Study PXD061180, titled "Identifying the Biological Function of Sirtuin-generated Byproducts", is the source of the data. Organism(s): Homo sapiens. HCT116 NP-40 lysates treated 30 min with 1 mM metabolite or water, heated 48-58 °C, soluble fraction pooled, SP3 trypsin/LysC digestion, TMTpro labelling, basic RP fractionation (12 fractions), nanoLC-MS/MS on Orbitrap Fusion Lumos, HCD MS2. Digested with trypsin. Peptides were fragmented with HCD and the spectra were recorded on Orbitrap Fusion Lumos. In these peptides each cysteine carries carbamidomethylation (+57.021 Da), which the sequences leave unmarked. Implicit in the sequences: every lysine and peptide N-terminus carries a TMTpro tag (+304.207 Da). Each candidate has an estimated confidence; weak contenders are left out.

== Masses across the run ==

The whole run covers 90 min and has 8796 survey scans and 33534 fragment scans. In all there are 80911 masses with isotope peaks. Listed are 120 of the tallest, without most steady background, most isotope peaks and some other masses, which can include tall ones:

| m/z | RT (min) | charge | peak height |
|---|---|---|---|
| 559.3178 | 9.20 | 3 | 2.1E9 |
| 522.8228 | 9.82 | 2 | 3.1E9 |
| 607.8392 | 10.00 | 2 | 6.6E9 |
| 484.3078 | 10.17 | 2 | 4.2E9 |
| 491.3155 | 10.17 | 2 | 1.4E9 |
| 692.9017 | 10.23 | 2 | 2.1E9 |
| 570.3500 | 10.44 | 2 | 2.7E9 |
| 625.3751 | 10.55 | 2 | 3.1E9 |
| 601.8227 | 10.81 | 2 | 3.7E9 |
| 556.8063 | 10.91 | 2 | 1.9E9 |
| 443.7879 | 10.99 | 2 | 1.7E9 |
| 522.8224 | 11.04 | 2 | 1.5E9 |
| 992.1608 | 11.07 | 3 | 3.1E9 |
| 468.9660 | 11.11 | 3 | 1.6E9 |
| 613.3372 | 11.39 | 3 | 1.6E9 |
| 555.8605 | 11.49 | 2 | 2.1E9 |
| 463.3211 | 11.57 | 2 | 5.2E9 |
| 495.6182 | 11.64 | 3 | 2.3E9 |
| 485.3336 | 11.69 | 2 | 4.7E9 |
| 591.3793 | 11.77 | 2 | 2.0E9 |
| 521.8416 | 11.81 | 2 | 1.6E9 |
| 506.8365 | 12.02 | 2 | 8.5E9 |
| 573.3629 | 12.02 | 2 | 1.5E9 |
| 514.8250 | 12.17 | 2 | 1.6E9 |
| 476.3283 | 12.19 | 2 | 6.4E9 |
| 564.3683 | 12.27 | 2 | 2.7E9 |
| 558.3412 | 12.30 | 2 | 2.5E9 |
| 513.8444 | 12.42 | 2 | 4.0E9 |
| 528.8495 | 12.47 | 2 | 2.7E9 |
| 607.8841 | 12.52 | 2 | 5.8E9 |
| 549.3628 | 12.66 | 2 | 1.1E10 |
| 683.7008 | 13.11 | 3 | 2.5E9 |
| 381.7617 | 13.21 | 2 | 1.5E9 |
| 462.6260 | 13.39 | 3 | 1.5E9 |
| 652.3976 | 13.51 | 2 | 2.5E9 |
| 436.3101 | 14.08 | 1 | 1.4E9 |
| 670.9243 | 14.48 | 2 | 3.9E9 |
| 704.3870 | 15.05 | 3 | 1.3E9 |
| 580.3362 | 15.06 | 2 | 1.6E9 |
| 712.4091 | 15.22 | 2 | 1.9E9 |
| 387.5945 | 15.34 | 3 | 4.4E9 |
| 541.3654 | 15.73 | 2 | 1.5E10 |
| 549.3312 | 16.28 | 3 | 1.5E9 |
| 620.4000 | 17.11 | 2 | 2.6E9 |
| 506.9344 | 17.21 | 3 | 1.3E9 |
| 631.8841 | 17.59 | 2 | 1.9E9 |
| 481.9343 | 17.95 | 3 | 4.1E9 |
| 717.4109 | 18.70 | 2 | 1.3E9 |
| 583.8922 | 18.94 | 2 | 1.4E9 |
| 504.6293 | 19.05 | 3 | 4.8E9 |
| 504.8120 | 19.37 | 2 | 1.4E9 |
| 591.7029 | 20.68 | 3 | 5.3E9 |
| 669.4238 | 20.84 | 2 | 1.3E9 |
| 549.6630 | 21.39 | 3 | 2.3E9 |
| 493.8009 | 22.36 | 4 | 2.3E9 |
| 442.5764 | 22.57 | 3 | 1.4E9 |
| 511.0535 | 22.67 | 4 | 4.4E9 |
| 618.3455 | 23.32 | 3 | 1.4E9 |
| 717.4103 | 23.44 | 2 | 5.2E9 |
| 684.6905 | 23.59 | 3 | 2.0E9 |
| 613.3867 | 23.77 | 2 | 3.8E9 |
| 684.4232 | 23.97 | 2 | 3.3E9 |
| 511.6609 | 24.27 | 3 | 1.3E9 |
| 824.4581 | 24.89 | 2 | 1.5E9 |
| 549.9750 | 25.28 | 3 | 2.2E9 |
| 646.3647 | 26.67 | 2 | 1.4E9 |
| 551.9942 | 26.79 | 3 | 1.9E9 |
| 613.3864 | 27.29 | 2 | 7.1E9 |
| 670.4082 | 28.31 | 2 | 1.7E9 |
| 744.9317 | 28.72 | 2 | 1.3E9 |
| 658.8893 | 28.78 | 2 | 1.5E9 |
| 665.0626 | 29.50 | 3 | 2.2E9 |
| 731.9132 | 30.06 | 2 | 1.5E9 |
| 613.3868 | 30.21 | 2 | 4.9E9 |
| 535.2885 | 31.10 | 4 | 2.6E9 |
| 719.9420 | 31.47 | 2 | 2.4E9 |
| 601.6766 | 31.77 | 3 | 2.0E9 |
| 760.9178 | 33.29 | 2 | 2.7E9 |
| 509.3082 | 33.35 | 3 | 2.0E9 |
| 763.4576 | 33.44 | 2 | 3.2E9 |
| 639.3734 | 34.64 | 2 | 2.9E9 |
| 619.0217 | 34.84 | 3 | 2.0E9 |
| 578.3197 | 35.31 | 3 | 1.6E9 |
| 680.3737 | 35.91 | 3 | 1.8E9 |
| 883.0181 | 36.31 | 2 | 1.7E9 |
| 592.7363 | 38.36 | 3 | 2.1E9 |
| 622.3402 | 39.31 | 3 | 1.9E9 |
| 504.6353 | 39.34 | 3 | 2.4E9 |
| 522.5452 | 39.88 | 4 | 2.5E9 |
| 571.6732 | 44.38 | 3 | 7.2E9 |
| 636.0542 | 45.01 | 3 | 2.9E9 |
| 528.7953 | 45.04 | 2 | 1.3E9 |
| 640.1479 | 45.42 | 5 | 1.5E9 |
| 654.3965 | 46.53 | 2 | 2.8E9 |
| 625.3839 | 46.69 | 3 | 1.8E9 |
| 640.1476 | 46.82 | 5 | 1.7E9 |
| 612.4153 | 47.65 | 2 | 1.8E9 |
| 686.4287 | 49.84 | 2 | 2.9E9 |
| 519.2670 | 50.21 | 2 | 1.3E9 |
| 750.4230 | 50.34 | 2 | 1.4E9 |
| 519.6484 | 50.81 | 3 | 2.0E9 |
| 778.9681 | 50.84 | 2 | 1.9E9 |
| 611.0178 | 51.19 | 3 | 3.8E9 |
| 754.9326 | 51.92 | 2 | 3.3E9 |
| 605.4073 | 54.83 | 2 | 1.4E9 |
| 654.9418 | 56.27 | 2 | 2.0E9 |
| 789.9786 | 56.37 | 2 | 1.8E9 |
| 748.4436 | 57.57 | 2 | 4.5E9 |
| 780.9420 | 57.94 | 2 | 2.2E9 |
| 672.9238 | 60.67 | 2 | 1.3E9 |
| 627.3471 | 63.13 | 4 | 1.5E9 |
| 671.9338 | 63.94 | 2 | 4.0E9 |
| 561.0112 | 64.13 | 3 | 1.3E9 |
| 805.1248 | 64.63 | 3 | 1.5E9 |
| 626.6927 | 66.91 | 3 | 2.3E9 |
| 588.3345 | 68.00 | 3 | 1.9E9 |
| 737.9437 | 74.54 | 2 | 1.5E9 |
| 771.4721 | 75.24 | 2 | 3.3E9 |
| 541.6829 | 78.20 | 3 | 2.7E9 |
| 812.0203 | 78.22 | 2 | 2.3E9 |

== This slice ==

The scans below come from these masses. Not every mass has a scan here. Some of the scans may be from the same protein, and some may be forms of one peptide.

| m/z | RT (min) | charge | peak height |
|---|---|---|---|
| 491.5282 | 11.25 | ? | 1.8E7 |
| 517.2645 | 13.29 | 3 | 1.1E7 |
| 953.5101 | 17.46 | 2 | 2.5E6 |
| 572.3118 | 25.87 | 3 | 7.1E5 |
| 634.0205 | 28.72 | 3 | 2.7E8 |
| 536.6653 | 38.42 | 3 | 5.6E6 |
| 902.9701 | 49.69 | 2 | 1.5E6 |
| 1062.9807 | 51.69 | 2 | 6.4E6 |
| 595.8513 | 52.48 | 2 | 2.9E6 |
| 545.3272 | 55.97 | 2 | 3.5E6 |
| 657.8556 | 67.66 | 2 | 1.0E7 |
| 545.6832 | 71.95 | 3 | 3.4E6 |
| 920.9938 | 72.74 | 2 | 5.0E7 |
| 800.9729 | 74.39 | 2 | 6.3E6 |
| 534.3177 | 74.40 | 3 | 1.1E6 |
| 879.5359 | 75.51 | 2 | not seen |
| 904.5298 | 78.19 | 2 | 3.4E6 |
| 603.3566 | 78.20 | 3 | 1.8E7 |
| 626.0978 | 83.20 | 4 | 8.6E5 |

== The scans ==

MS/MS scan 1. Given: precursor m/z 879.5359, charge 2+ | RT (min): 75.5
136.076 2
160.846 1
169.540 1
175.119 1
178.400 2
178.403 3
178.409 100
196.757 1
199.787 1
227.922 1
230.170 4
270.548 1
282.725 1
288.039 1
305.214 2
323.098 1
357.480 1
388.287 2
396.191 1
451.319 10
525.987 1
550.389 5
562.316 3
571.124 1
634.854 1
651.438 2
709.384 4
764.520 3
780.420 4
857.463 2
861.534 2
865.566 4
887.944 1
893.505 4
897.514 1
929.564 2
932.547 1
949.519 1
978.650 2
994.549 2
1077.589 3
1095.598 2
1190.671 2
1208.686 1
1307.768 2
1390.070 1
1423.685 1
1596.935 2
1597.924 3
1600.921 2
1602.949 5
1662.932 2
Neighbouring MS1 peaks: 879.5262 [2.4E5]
Rank 1: GAEFALTTIVK
ID confidence: 99%
Peaks accounted for: 305.21 whole tag; 451.32 y1; 550.39 y2; 562.32 b3; 709.38 b4; 764.52 y4; 780.42 b5; 865.57 y5; 893.51 b6; 978.65 y6; 994.55 b7; 1077.59 b8-18; 1095.60 b8; 1190.67 b9-18; 1208.69 b9

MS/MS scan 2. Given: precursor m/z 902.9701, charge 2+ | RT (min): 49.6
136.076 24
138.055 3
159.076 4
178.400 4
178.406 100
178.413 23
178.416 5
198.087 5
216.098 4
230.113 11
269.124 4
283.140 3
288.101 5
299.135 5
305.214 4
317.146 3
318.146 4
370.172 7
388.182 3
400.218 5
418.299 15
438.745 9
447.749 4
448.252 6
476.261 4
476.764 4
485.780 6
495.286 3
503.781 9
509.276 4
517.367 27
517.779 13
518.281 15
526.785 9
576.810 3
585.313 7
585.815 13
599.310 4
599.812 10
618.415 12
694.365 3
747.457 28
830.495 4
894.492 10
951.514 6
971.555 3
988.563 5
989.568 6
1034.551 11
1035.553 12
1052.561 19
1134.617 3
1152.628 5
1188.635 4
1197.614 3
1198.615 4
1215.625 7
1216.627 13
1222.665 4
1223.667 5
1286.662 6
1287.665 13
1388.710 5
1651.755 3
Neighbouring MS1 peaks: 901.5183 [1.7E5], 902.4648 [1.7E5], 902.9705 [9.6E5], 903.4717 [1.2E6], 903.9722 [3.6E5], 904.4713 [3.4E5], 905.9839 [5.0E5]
Rank 1: LVTEM[Oxidation]GTYATQSAL
ID confidence: 99%
Peaks accounted for: 136.08 imm(Y); 299.14 int. TQS-18; 305.21 whole tag; 317.15 int. TQS; 388.18 int. ATQS; 400.22 y4-18; 418.30 b1; 517.37 b2; 618.42 b3; 747.46 b4; 830.50 b5-64; 894.49 b5; 951.51 b6; 988.56 b7-64; 989.57 b7-64 M+1; 1034.55 b7-18; 1035.55 b7-18 M+1; 1052.56 b7; 1197.61 b8-18; 1198.62 b8-18 M+1; 1215.63 b8; 1222.67 b9-64; 1223.67 b9-64 M+1; 1286.66 b9

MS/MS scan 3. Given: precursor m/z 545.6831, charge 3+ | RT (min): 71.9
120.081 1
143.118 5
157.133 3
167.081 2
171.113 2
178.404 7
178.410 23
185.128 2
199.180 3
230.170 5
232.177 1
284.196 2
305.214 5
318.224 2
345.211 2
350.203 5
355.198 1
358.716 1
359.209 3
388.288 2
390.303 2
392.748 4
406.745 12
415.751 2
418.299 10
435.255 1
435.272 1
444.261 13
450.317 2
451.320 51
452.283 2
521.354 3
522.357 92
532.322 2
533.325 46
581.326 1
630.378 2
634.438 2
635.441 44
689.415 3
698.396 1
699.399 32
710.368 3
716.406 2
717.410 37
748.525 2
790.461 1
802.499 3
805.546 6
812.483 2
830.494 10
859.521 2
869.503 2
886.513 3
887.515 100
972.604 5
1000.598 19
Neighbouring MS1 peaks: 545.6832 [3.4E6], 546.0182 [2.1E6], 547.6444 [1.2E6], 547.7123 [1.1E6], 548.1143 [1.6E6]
Rank 1: IDPSLGIIAK
ID confidence: 99%
Peaks accounted for: 143.12 int. LG-28; 157.13 int. IA-28; 171.11 int. LG; 185.13 int. IA; 284.20 int. LGI; 305.21 whole tag; 318.22 y3^2+; 355.20 int. PSLG; 390.30 a1; 418.30 b1; 451.32 y1; 522.36 y2; 533.33 b2; 630.38 b3; 635.44 y3; 689.42 a4; 699.40 b4-18; 717.41 b4; 748.53 y4; 802.50 a5; 805.55 y5; 812.48 b5-18; 830.49 b5; 859.52 a6; 869.50 b6-18; 887.52 b6; 972.60 a7; 1000.60 b7

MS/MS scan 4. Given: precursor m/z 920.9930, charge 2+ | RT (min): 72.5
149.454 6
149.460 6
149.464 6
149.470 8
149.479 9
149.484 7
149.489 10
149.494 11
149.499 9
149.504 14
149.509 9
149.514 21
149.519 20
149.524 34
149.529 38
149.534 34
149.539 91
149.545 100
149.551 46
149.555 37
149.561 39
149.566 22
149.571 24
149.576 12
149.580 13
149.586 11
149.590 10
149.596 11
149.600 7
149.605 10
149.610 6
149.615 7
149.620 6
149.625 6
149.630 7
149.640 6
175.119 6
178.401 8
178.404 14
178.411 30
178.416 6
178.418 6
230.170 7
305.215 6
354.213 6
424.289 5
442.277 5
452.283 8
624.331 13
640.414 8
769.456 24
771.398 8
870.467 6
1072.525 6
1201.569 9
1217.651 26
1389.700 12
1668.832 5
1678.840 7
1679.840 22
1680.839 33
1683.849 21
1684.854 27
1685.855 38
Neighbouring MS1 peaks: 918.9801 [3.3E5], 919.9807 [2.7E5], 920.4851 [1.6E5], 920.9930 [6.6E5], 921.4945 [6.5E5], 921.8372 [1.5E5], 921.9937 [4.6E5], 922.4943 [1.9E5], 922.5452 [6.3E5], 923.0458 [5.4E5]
Rank 1: FGDFVSDEVVAPVR
ID confidence: 90%
Peaks accounted for: 175.12 y1; 305.22 whole tag; 354.21 y3-17; 424.29 a1; 442.28 y4; 452.28 b1; 624.33 b3; 640.41 y6; 769.46 y7; 771.40 b4; 870.47 b5; 1072.53 b7; 1201.57 b8; 1217.65 y11; 1389.70 y13

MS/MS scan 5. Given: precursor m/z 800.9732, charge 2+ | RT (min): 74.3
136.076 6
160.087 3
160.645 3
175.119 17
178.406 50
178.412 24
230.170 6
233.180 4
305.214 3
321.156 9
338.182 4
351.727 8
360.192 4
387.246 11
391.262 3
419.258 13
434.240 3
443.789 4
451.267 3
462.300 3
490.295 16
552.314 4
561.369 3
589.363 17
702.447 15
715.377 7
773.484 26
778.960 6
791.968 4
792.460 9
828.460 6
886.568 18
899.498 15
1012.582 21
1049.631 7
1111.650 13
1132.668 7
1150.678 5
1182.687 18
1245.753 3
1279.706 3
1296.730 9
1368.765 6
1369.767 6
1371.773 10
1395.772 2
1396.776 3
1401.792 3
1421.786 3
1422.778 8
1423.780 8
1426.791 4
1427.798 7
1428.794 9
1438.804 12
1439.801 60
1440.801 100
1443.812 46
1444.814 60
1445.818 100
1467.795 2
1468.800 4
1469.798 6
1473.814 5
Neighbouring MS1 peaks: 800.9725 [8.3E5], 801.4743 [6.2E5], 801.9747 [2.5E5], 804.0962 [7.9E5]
Rank 1: NAVLAIYTIYR
ID confidence: 99%
Peaks accounted for: 136.08 imm(Y); 175.12 y1; 305.21 whole tag; 321.16 y2-17; 338.18 y2; 391.26 a1; 419.26 b1; 434.24 y3-17; 451.27 y3; 462.30 a2; 490.30 b2; 552.31 y4; 561.37 a3; 589.36 b3; 702.45 b4; 715.38 y5; 773.48 b5; 791.97 p-18^2+; 792.46 p-17^2+; 828.46 y6; 886.57 b6; 899.50 y7; 1012.58 y8; 1049.63 b7; 1111.65 y9; 1132.67 b8-18; 1150.68 b8; 1182.69 y10; 1245.75 b9-18

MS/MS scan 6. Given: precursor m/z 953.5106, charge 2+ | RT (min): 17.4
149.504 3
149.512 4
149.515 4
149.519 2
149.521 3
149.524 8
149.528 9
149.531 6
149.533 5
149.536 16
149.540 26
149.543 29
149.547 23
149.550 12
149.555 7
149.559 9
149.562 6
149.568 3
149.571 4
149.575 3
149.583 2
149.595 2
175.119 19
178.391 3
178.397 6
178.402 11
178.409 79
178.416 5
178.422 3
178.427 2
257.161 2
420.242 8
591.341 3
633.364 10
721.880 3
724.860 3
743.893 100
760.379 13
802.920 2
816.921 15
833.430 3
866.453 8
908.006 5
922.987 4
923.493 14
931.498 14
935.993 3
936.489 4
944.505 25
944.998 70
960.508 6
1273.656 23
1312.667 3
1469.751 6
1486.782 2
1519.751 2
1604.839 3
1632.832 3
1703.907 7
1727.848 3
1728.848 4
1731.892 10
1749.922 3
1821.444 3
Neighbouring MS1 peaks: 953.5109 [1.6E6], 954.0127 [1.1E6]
Rank 1: DGRPTELGGCTAIVR
ID confidence: 99%
Peaks accounted for: 175.12 y1; 257.16 y2-17; 420.24 b1; 633.36 b3; 724.86 b11^2+; 743.89 y14^2+; 760.38 b12^2+; 816.92 b13^2+; 833.43 y8; 866.45 b14^2+; 944.51 p-18^2+; 945.00 p-17^2+; 960.51 b6; 1273.66 y12; 1469.75 y14-17; 1486.78 y14; 1519.75 b12; 1604.84 a13; 1632.83 b13; 1703.91 a14; 1731.89 b14

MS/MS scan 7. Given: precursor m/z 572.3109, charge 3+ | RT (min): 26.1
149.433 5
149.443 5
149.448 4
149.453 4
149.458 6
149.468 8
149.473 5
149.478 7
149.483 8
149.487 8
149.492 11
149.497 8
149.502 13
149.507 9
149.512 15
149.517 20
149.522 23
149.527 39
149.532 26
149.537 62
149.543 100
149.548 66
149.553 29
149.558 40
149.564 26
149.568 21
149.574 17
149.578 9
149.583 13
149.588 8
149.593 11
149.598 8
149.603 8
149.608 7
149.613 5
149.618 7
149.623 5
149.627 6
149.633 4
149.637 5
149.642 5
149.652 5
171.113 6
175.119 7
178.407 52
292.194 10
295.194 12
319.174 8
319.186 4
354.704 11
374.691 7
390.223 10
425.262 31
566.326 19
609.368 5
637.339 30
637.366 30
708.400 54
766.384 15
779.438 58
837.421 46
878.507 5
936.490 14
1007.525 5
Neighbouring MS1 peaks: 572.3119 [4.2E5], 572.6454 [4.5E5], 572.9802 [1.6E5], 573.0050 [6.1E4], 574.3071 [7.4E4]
Rank 1: FGGAAAVAEPDHLR
ID confidence: 99%
Peaks accounted for: 175.12 y1; 319.17 y5^2+; 374.69 y6-18^2+; 425.26 y3; 566.33 b3; 609.37 a4; 637.34 y5; 637.37 b4; 708.40 b5; 766.38 y6; 779.44 b6; 837.42 y7; 878.51 b7; 936.49 y8; 1007.53 y9

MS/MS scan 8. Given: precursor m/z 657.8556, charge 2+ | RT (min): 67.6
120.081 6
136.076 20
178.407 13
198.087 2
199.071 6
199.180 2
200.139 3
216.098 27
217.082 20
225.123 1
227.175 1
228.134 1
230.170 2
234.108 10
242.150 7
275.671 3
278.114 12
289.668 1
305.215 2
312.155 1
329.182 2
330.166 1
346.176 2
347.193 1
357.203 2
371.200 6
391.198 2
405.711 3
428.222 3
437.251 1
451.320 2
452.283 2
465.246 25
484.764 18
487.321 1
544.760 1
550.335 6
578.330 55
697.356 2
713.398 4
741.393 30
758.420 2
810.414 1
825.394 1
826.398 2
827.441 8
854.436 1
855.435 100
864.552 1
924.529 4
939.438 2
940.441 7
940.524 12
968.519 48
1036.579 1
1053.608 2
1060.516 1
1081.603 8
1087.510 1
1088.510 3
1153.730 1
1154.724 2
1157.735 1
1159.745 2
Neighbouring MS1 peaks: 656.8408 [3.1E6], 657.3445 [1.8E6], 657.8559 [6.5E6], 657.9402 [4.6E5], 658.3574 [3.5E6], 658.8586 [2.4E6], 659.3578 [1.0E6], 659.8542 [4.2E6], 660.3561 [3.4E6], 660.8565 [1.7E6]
Rank 1: CIYNLLQS
ID confidence: 99%
Peaks accounted for: 136.08 imm(Y); 199.18 int. LL-28; 200.14 int. NL-28; 216.10 y2-18; 217.08 y2-17; 227.18 int. LL; 228.13 int. NL; 234.11 y2; 242.15 int. LQ; 278.11 int. YN; 305.22 whole tag; 329.18 y3-18; 330.17 y3-17; 347.19 y3; 391.20 int. IYN; 437.25 a1; 465.25 b1; 550.34 a2; 578.33 b2; 713.40 a3; 741.39 b3; 827.44 a4; 855.44 b4; 940.52 a5; 968.52 b5; 1053.61 a6; 1081.60 b6

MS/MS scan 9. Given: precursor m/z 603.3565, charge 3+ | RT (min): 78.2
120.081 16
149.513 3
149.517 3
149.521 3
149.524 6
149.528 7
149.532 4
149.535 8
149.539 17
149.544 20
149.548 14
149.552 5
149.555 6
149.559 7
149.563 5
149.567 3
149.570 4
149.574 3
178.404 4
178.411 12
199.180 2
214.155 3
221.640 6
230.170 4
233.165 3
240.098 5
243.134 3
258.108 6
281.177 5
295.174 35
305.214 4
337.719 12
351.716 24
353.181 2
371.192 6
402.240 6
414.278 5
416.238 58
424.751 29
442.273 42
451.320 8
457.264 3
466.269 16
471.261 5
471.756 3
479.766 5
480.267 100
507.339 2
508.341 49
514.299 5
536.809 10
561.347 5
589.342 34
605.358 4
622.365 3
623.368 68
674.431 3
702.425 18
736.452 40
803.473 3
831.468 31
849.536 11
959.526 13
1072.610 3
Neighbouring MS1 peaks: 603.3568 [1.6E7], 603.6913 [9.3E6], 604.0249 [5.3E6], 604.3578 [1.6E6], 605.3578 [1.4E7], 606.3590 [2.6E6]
Rank 1: HFLEQLLDGK
ID confidence: 99%
Peaks accounted for: 120.08 imm(F); 221.64 b1^2+; 240.10 int. EQ-18; 243.13 int. LE; 258.11 int. EQ; 295.17 b2^2+; 305.21 whole tag; 351.72 b3^2+; 353.18 int. LEQ-18; 371.19 int. LEQ; 414.28 a1; 416.24 b4^2+; 442.27 b1; 451.32 y1; 471.26 b5-18^2+; 471.76 b5-17^2+; 480.27 b5^2+; 508.34 y2; 536.81 b6^2+; 561.35 a2; 589.34 b2; 605.36 y3-18; 623.37 y3; 674.43 a3; 702.43 b3; 736.45 y4; 803.47 a4; 831.47 b4; 849.54 y5; 959.53 b5; 1072.61 b6

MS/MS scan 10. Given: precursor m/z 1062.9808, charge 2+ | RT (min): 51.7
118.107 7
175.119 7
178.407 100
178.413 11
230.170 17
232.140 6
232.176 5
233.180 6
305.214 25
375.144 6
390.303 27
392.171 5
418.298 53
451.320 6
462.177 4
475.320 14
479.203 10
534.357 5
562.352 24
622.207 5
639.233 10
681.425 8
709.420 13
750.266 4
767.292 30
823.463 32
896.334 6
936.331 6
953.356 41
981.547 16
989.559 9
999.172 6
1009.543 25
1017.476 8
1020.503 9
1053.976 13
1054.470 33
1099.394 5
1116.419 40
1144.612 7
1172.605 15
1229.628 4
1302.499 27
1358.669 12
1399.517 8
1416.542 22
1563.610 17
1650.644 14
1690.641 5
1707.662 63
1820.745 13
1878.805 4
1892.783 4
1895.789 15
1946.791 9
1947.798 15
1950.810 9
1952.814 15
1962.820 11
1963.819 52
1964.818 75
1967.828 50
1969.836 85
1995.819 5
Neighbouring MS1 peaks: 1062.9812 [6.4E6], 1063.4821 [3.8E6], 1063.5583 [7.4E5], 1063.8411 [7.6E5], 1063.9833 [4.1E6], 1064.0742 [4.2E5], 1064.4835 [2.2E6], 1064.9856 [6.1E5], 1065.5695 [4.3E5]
Rank 1: LGSFNWYGEQCSCGR
ID confidence: 99%
Peaks accounted for: 175.12 y1; 232.14 y2; 305.21 whole tag; 375.14 y3-17; 390.30 a1; 392.17 y3; 418.30 b1; 462.18 y4-17; 475.32 b2; 479.20 y4; 534.36 a3; 562.35 b3; 622.21 y5-17; 639.23 y5; 681.43 a4; 709.42 b4; 750.27 y6-17; 767.29 y6; 823.46 b5; 896.33 y7; 936.33 y8-17; 953.36 y8; 981.55 a6; 1009.54 b6; 1053.98 p-18^2+; 1054.47 p-17^2+; 1099.39 y9-17; 1116.42 y9; 1144.61 a7; 1172.61 b7; 1229.63 b8; 1302.50 y10; 1358.67 b9; 1399.52 y11-17; 1416.54 y11; 1563.61 y12; 1650.64 y13; 1690.64 y14-17; 1707.66 y14

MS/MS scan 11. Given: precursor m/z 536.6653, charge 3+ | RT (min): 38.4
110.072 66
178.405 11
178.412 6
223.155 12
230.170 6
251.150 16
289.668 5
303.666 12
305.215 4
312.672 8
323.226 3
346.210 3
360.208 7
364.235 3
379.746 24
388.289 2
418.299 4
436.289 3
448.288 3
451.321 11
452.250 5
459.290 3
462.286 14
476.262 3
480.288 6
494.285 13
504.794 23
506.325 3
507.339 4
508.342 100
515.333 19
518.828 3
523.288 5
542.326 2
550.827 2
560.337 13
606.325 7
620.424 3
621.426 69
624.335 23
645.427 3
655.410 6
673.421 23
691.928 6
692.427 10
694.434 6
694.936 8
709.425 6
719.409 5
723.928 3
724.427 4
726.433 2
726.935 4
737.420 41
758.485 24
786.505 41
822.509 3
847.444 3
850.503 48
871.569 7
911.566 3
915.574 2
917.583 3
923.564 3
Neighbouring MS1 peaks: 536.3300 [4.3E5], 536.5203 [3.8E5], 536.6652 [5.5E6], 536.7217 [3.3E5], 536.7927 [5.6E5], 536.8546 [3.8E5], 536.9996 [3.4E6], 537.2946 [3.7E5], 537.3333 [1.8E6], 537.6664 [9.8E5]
Rank 1: M[Oxidation]ATILHLGK
ID confidence: 99%
Peaks accounted for: 110.07 imm(H); 223.16 int. LH-28; 251.15 int. LH; 305.22 whole tag; 364.24 int. ILH; 379.75 y4^2+; 436.29 y5^2+; 451.32 y1; 452.25 b1; 459.29 b2-64; 494.29 b6^2+; 508.34 y2; 515.33 p-64^3+; 523.29 b2; 550.83 b7^2+; 560.34 b3-64; 606.33 b3-18; 621.43 y3; 624.34 b3; 673.42 b4-64; 709.43 a4; 719.41 b4-18; 737.42 b4; 758.49 y4; 786.51 b5-64; 822.51 a5; 850.50 b5; 871.57 y5; 923.56 b6-64

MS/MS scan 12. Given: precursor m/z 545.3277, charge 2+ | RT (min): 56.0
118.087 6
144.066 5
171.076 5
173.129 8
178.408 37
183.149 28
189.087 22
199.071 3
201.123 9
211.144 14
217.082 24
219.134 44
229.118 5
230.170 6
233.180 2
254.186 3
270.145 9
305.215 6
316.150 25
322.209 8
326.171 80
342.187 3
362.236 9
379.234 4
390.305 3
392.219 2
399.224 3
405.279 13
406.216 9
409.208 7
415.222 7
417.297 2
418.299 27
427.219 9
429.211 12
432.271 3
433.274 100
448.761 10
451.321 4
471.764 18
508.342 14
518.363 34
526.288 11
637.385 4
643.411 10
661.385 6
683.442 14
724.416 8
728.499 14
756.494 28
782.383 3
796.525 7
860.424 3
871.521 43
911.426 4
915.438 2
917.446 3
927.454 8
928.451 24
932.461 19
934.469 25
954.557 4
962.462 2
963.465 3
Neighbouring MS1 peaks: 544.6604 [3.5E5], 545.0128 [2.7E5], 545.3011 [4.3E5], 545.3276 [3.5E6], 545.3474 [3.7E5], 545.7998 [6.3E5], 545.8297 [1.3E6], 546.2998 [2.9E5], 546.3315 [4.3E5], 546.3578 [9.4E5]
Rank 1: GALPLDTV
ID confidence: 99%
Peaks accounted for: 118.09 y1; 201.12 y2-18; 219.13 y2; 305.22 whole tag; 316.15 y3-18; 326.17 int. PLD; 362.24 b1; 405.28 a2; 427.22 int. PLDT; 433.27 b2; 518.36 a3; 526.29 y5-18; 643.41 b4; 728.50 a5; 756.49 b5; 871.52 b6; 954.56 b7-18

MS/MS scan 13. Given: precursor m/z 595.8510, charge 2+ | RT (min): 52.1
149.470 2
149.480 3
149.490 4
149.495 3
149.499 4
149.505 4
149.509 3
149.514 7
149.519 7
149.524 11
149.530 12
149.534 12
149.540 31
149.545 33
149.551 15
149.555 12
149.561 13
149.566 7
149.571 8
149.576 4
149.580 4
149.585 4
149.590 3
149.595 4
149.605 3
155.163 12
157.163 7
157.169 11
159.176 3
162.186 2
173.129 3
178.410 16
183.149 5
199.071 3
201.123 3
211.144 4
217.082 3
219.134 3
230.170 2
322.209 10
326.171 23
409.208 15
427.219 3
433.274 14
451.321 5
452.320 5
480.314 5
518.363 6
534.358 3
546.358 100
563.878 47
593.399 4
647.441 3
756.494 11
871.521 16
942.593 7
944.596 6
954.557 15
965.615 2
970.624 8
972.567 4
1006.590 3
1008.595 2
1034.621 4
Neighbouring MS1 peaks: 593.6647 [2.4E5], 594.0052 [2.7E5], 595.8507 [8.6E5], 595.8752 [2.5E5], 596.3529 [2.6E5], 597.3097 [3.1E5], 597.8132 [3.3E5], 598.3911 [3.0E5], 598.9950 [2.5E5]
Compared with scan 12, the neutral mass is about 101.05 Da heavier. The peaks in common include scan 12's b2, b5 and b6. Shifted by that mass: that scan's y1 to 219.13 (y2 here).
Rank 1: GALPLDTVT
ID confidence: 98%
Peaks accounted for: 201.12 y2-18; 219.13 y2; 326.17 int. PLD; 427.22 int. PLDT; 433.27 b2; 518.36 a3; 546.36 b3; 756.49 b5; 871.52 b6; 954.56 b7-18; 972.57 b7

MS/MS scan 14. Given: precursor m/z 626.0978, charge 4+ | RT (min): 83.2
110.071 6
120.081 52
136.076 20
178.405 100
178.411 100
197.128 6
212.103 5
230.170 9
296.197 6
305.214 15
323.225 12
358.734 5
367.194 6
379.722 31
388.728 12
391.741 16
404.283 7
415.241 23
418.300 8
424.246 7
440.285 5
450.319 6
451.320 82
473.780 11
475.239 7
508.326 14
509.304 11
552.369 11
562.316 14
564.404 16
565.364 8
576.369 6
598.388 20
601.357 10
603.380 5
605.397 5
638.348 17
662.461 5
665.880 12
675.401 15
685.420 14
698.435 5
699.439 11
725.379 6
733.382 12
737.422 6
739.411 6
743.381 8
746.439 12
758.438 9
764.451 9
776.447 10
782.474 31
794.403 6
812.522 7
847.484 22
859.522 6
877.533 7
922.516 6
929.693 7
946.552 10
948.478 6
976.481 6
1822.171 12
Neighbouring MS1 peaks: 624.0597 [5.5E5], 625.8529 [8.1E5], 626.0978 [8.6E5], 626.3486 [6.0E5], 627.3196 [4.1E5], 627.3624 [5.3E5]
Rank 1: EAGITAVLTVDSEEPSFK
ID confidence: 99%
Peaks accounted for: 120.08 imm(F); 305.21 whole tag; 391.74 y4^2+; 451.32 y1; 562.32 b3; 598.39 y2; 675.40 b4; 685.42 y3; 758.44 b5-18; 776.45 b5; 782.47 y4; 847.48 b6; 946.55 b7

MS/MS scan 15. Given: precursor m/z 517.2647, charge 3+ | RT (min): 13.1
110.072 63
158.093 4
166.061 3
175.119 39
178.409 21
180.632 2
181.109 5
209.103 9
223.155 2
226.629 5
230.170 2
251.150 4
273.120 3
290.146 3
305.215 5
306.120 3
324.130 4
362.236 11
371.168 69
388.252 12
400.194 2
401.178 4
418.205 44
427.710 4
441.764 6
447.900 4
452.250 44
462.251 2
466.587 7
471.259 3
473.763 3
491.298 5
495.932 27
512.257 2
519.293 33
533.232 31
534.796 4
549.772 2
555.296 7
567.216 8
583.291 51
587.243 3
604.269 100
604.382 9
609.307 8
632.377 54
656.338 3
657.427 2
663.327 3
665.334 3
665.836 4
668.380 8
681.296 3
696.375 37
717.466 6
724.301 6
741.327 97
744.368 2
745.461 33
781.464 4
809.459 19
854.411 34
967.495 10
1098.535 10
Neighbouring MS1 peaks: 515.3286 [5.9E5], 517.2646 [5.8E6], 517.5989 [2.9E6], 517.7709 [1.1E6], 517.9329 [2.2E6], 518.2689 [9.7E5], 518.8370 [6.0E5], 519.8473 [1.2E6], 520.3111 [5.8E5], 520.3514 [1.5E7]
Rank 1: M[Oxidation]MLIHADQDR
ID confidence: 99%
Peaks accounted for: 110.07 imm(H); 158.09 y1-17; 175.12 y1; 181.11 int. HA-28; 209.10 int. HA; 223.16 int. IH-28; 251.15 int. IH; 273.12 y2-17; 290.15 y2; 305.22 whole tag; 324.13 int. HAD; 371.17 y6^2+; 400.19 y3-18; 401.18 y3-17; 418.21 y3; 427.71 y7^2+; 452.25 b1; 473.76 b5^2+; 495.93 p-64^3+; 519.29 b2-64; 533.23 y4; 549.77 y9^2+; 555.30 a2; 583.29 b2; 587.24 y5-17; 604.27 y5; 632.38 b3-64; 668.38 a3; 696.38 b3; 724.30 y6-17; 741.33 y6; 745.46 b4-64; 781.46 a4; 809.46 b4; 854.41 y7; 967.50 y8; 1098.54 y9

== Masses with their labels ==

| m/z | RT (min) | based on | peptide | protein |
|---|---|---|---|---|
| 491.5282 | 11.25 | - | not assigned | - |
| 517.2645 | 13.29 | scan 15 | M[Oxidation]MLIHADQDR | COPB1 |
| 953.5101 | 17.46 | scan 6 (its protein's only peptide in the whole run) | DGRPTELGGCTAIVR | LMAN2L (rests on one peptide) |
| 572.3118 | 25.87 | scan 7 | FGGAAAVAEPDHLR | DUSP12 |
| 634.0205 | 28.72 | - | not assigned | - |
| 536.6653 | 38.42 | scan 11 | M[Oxidation]ATILHLGK | COPB1 |
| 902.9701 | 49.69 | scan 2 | LVTEM[Oxidation]GTYATQSAL | COPB1 |
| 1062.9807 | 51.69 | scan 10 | LGSFNWYGEQCSCGR | DUSP12 |
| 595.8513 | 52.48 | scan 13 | GALPLDTVT | ERP29 |
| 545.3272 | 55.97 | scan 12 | GALPLDTV | ERP29 |
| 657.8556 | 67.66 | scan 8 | CIYNLLQS | COPB1 |
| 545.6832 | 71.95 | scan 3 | IDPSLGIIAK | CPT1A |
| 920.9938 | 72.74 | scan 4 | FGDFVSDEVVAPVR | BTAF1 |
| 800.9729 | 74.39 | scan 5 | NAVLAIYTIYR | COPB1 |
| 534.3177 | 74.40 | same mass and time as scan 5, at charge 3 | NAVLAIYTIYR | COPB1 |
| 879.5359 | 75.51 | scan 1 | GAEFALTTIVK | BTAF1 |
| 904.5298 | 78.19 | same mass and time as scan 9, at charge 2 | HFLEQLLDGK | BTAF1 |
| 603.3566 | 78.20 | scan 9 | HFLEQLLDGK | BTAF1 |
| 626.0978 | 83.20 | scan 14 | EAGITAVLTVDSEEPSFK | DUSP12 |

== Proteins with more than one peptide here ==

- Scans 1, 4 and 9: 3 peptides of TATA-binding protein-associated factor 172 (BTAF1, O14981). These scans cover residues 355-368, 1026-1036 and 1242-1251 of its 1849 residues.
- Scans 2, 5, 8, 11 and 15: 5 peptides of Coatomer subunit beta (COPB1, P53618). These scans cover residues 154-164, 195-204, 248-255, 514-527 and 589-597 of its 953 residues.
- Scans 7, 10 and 14: 3 peptides of Dual specificity protein phosphatase 12 (DUSP12, Q9UNI6). These scans cover residues 36-67 and 297-311 of its 340 residues.
- Scans 12 and 13: 2 peptides of Endoplasmic reticulum resident protein 29 (ERP29, P30040). These scans cover residues 37-45 of its 261 residues.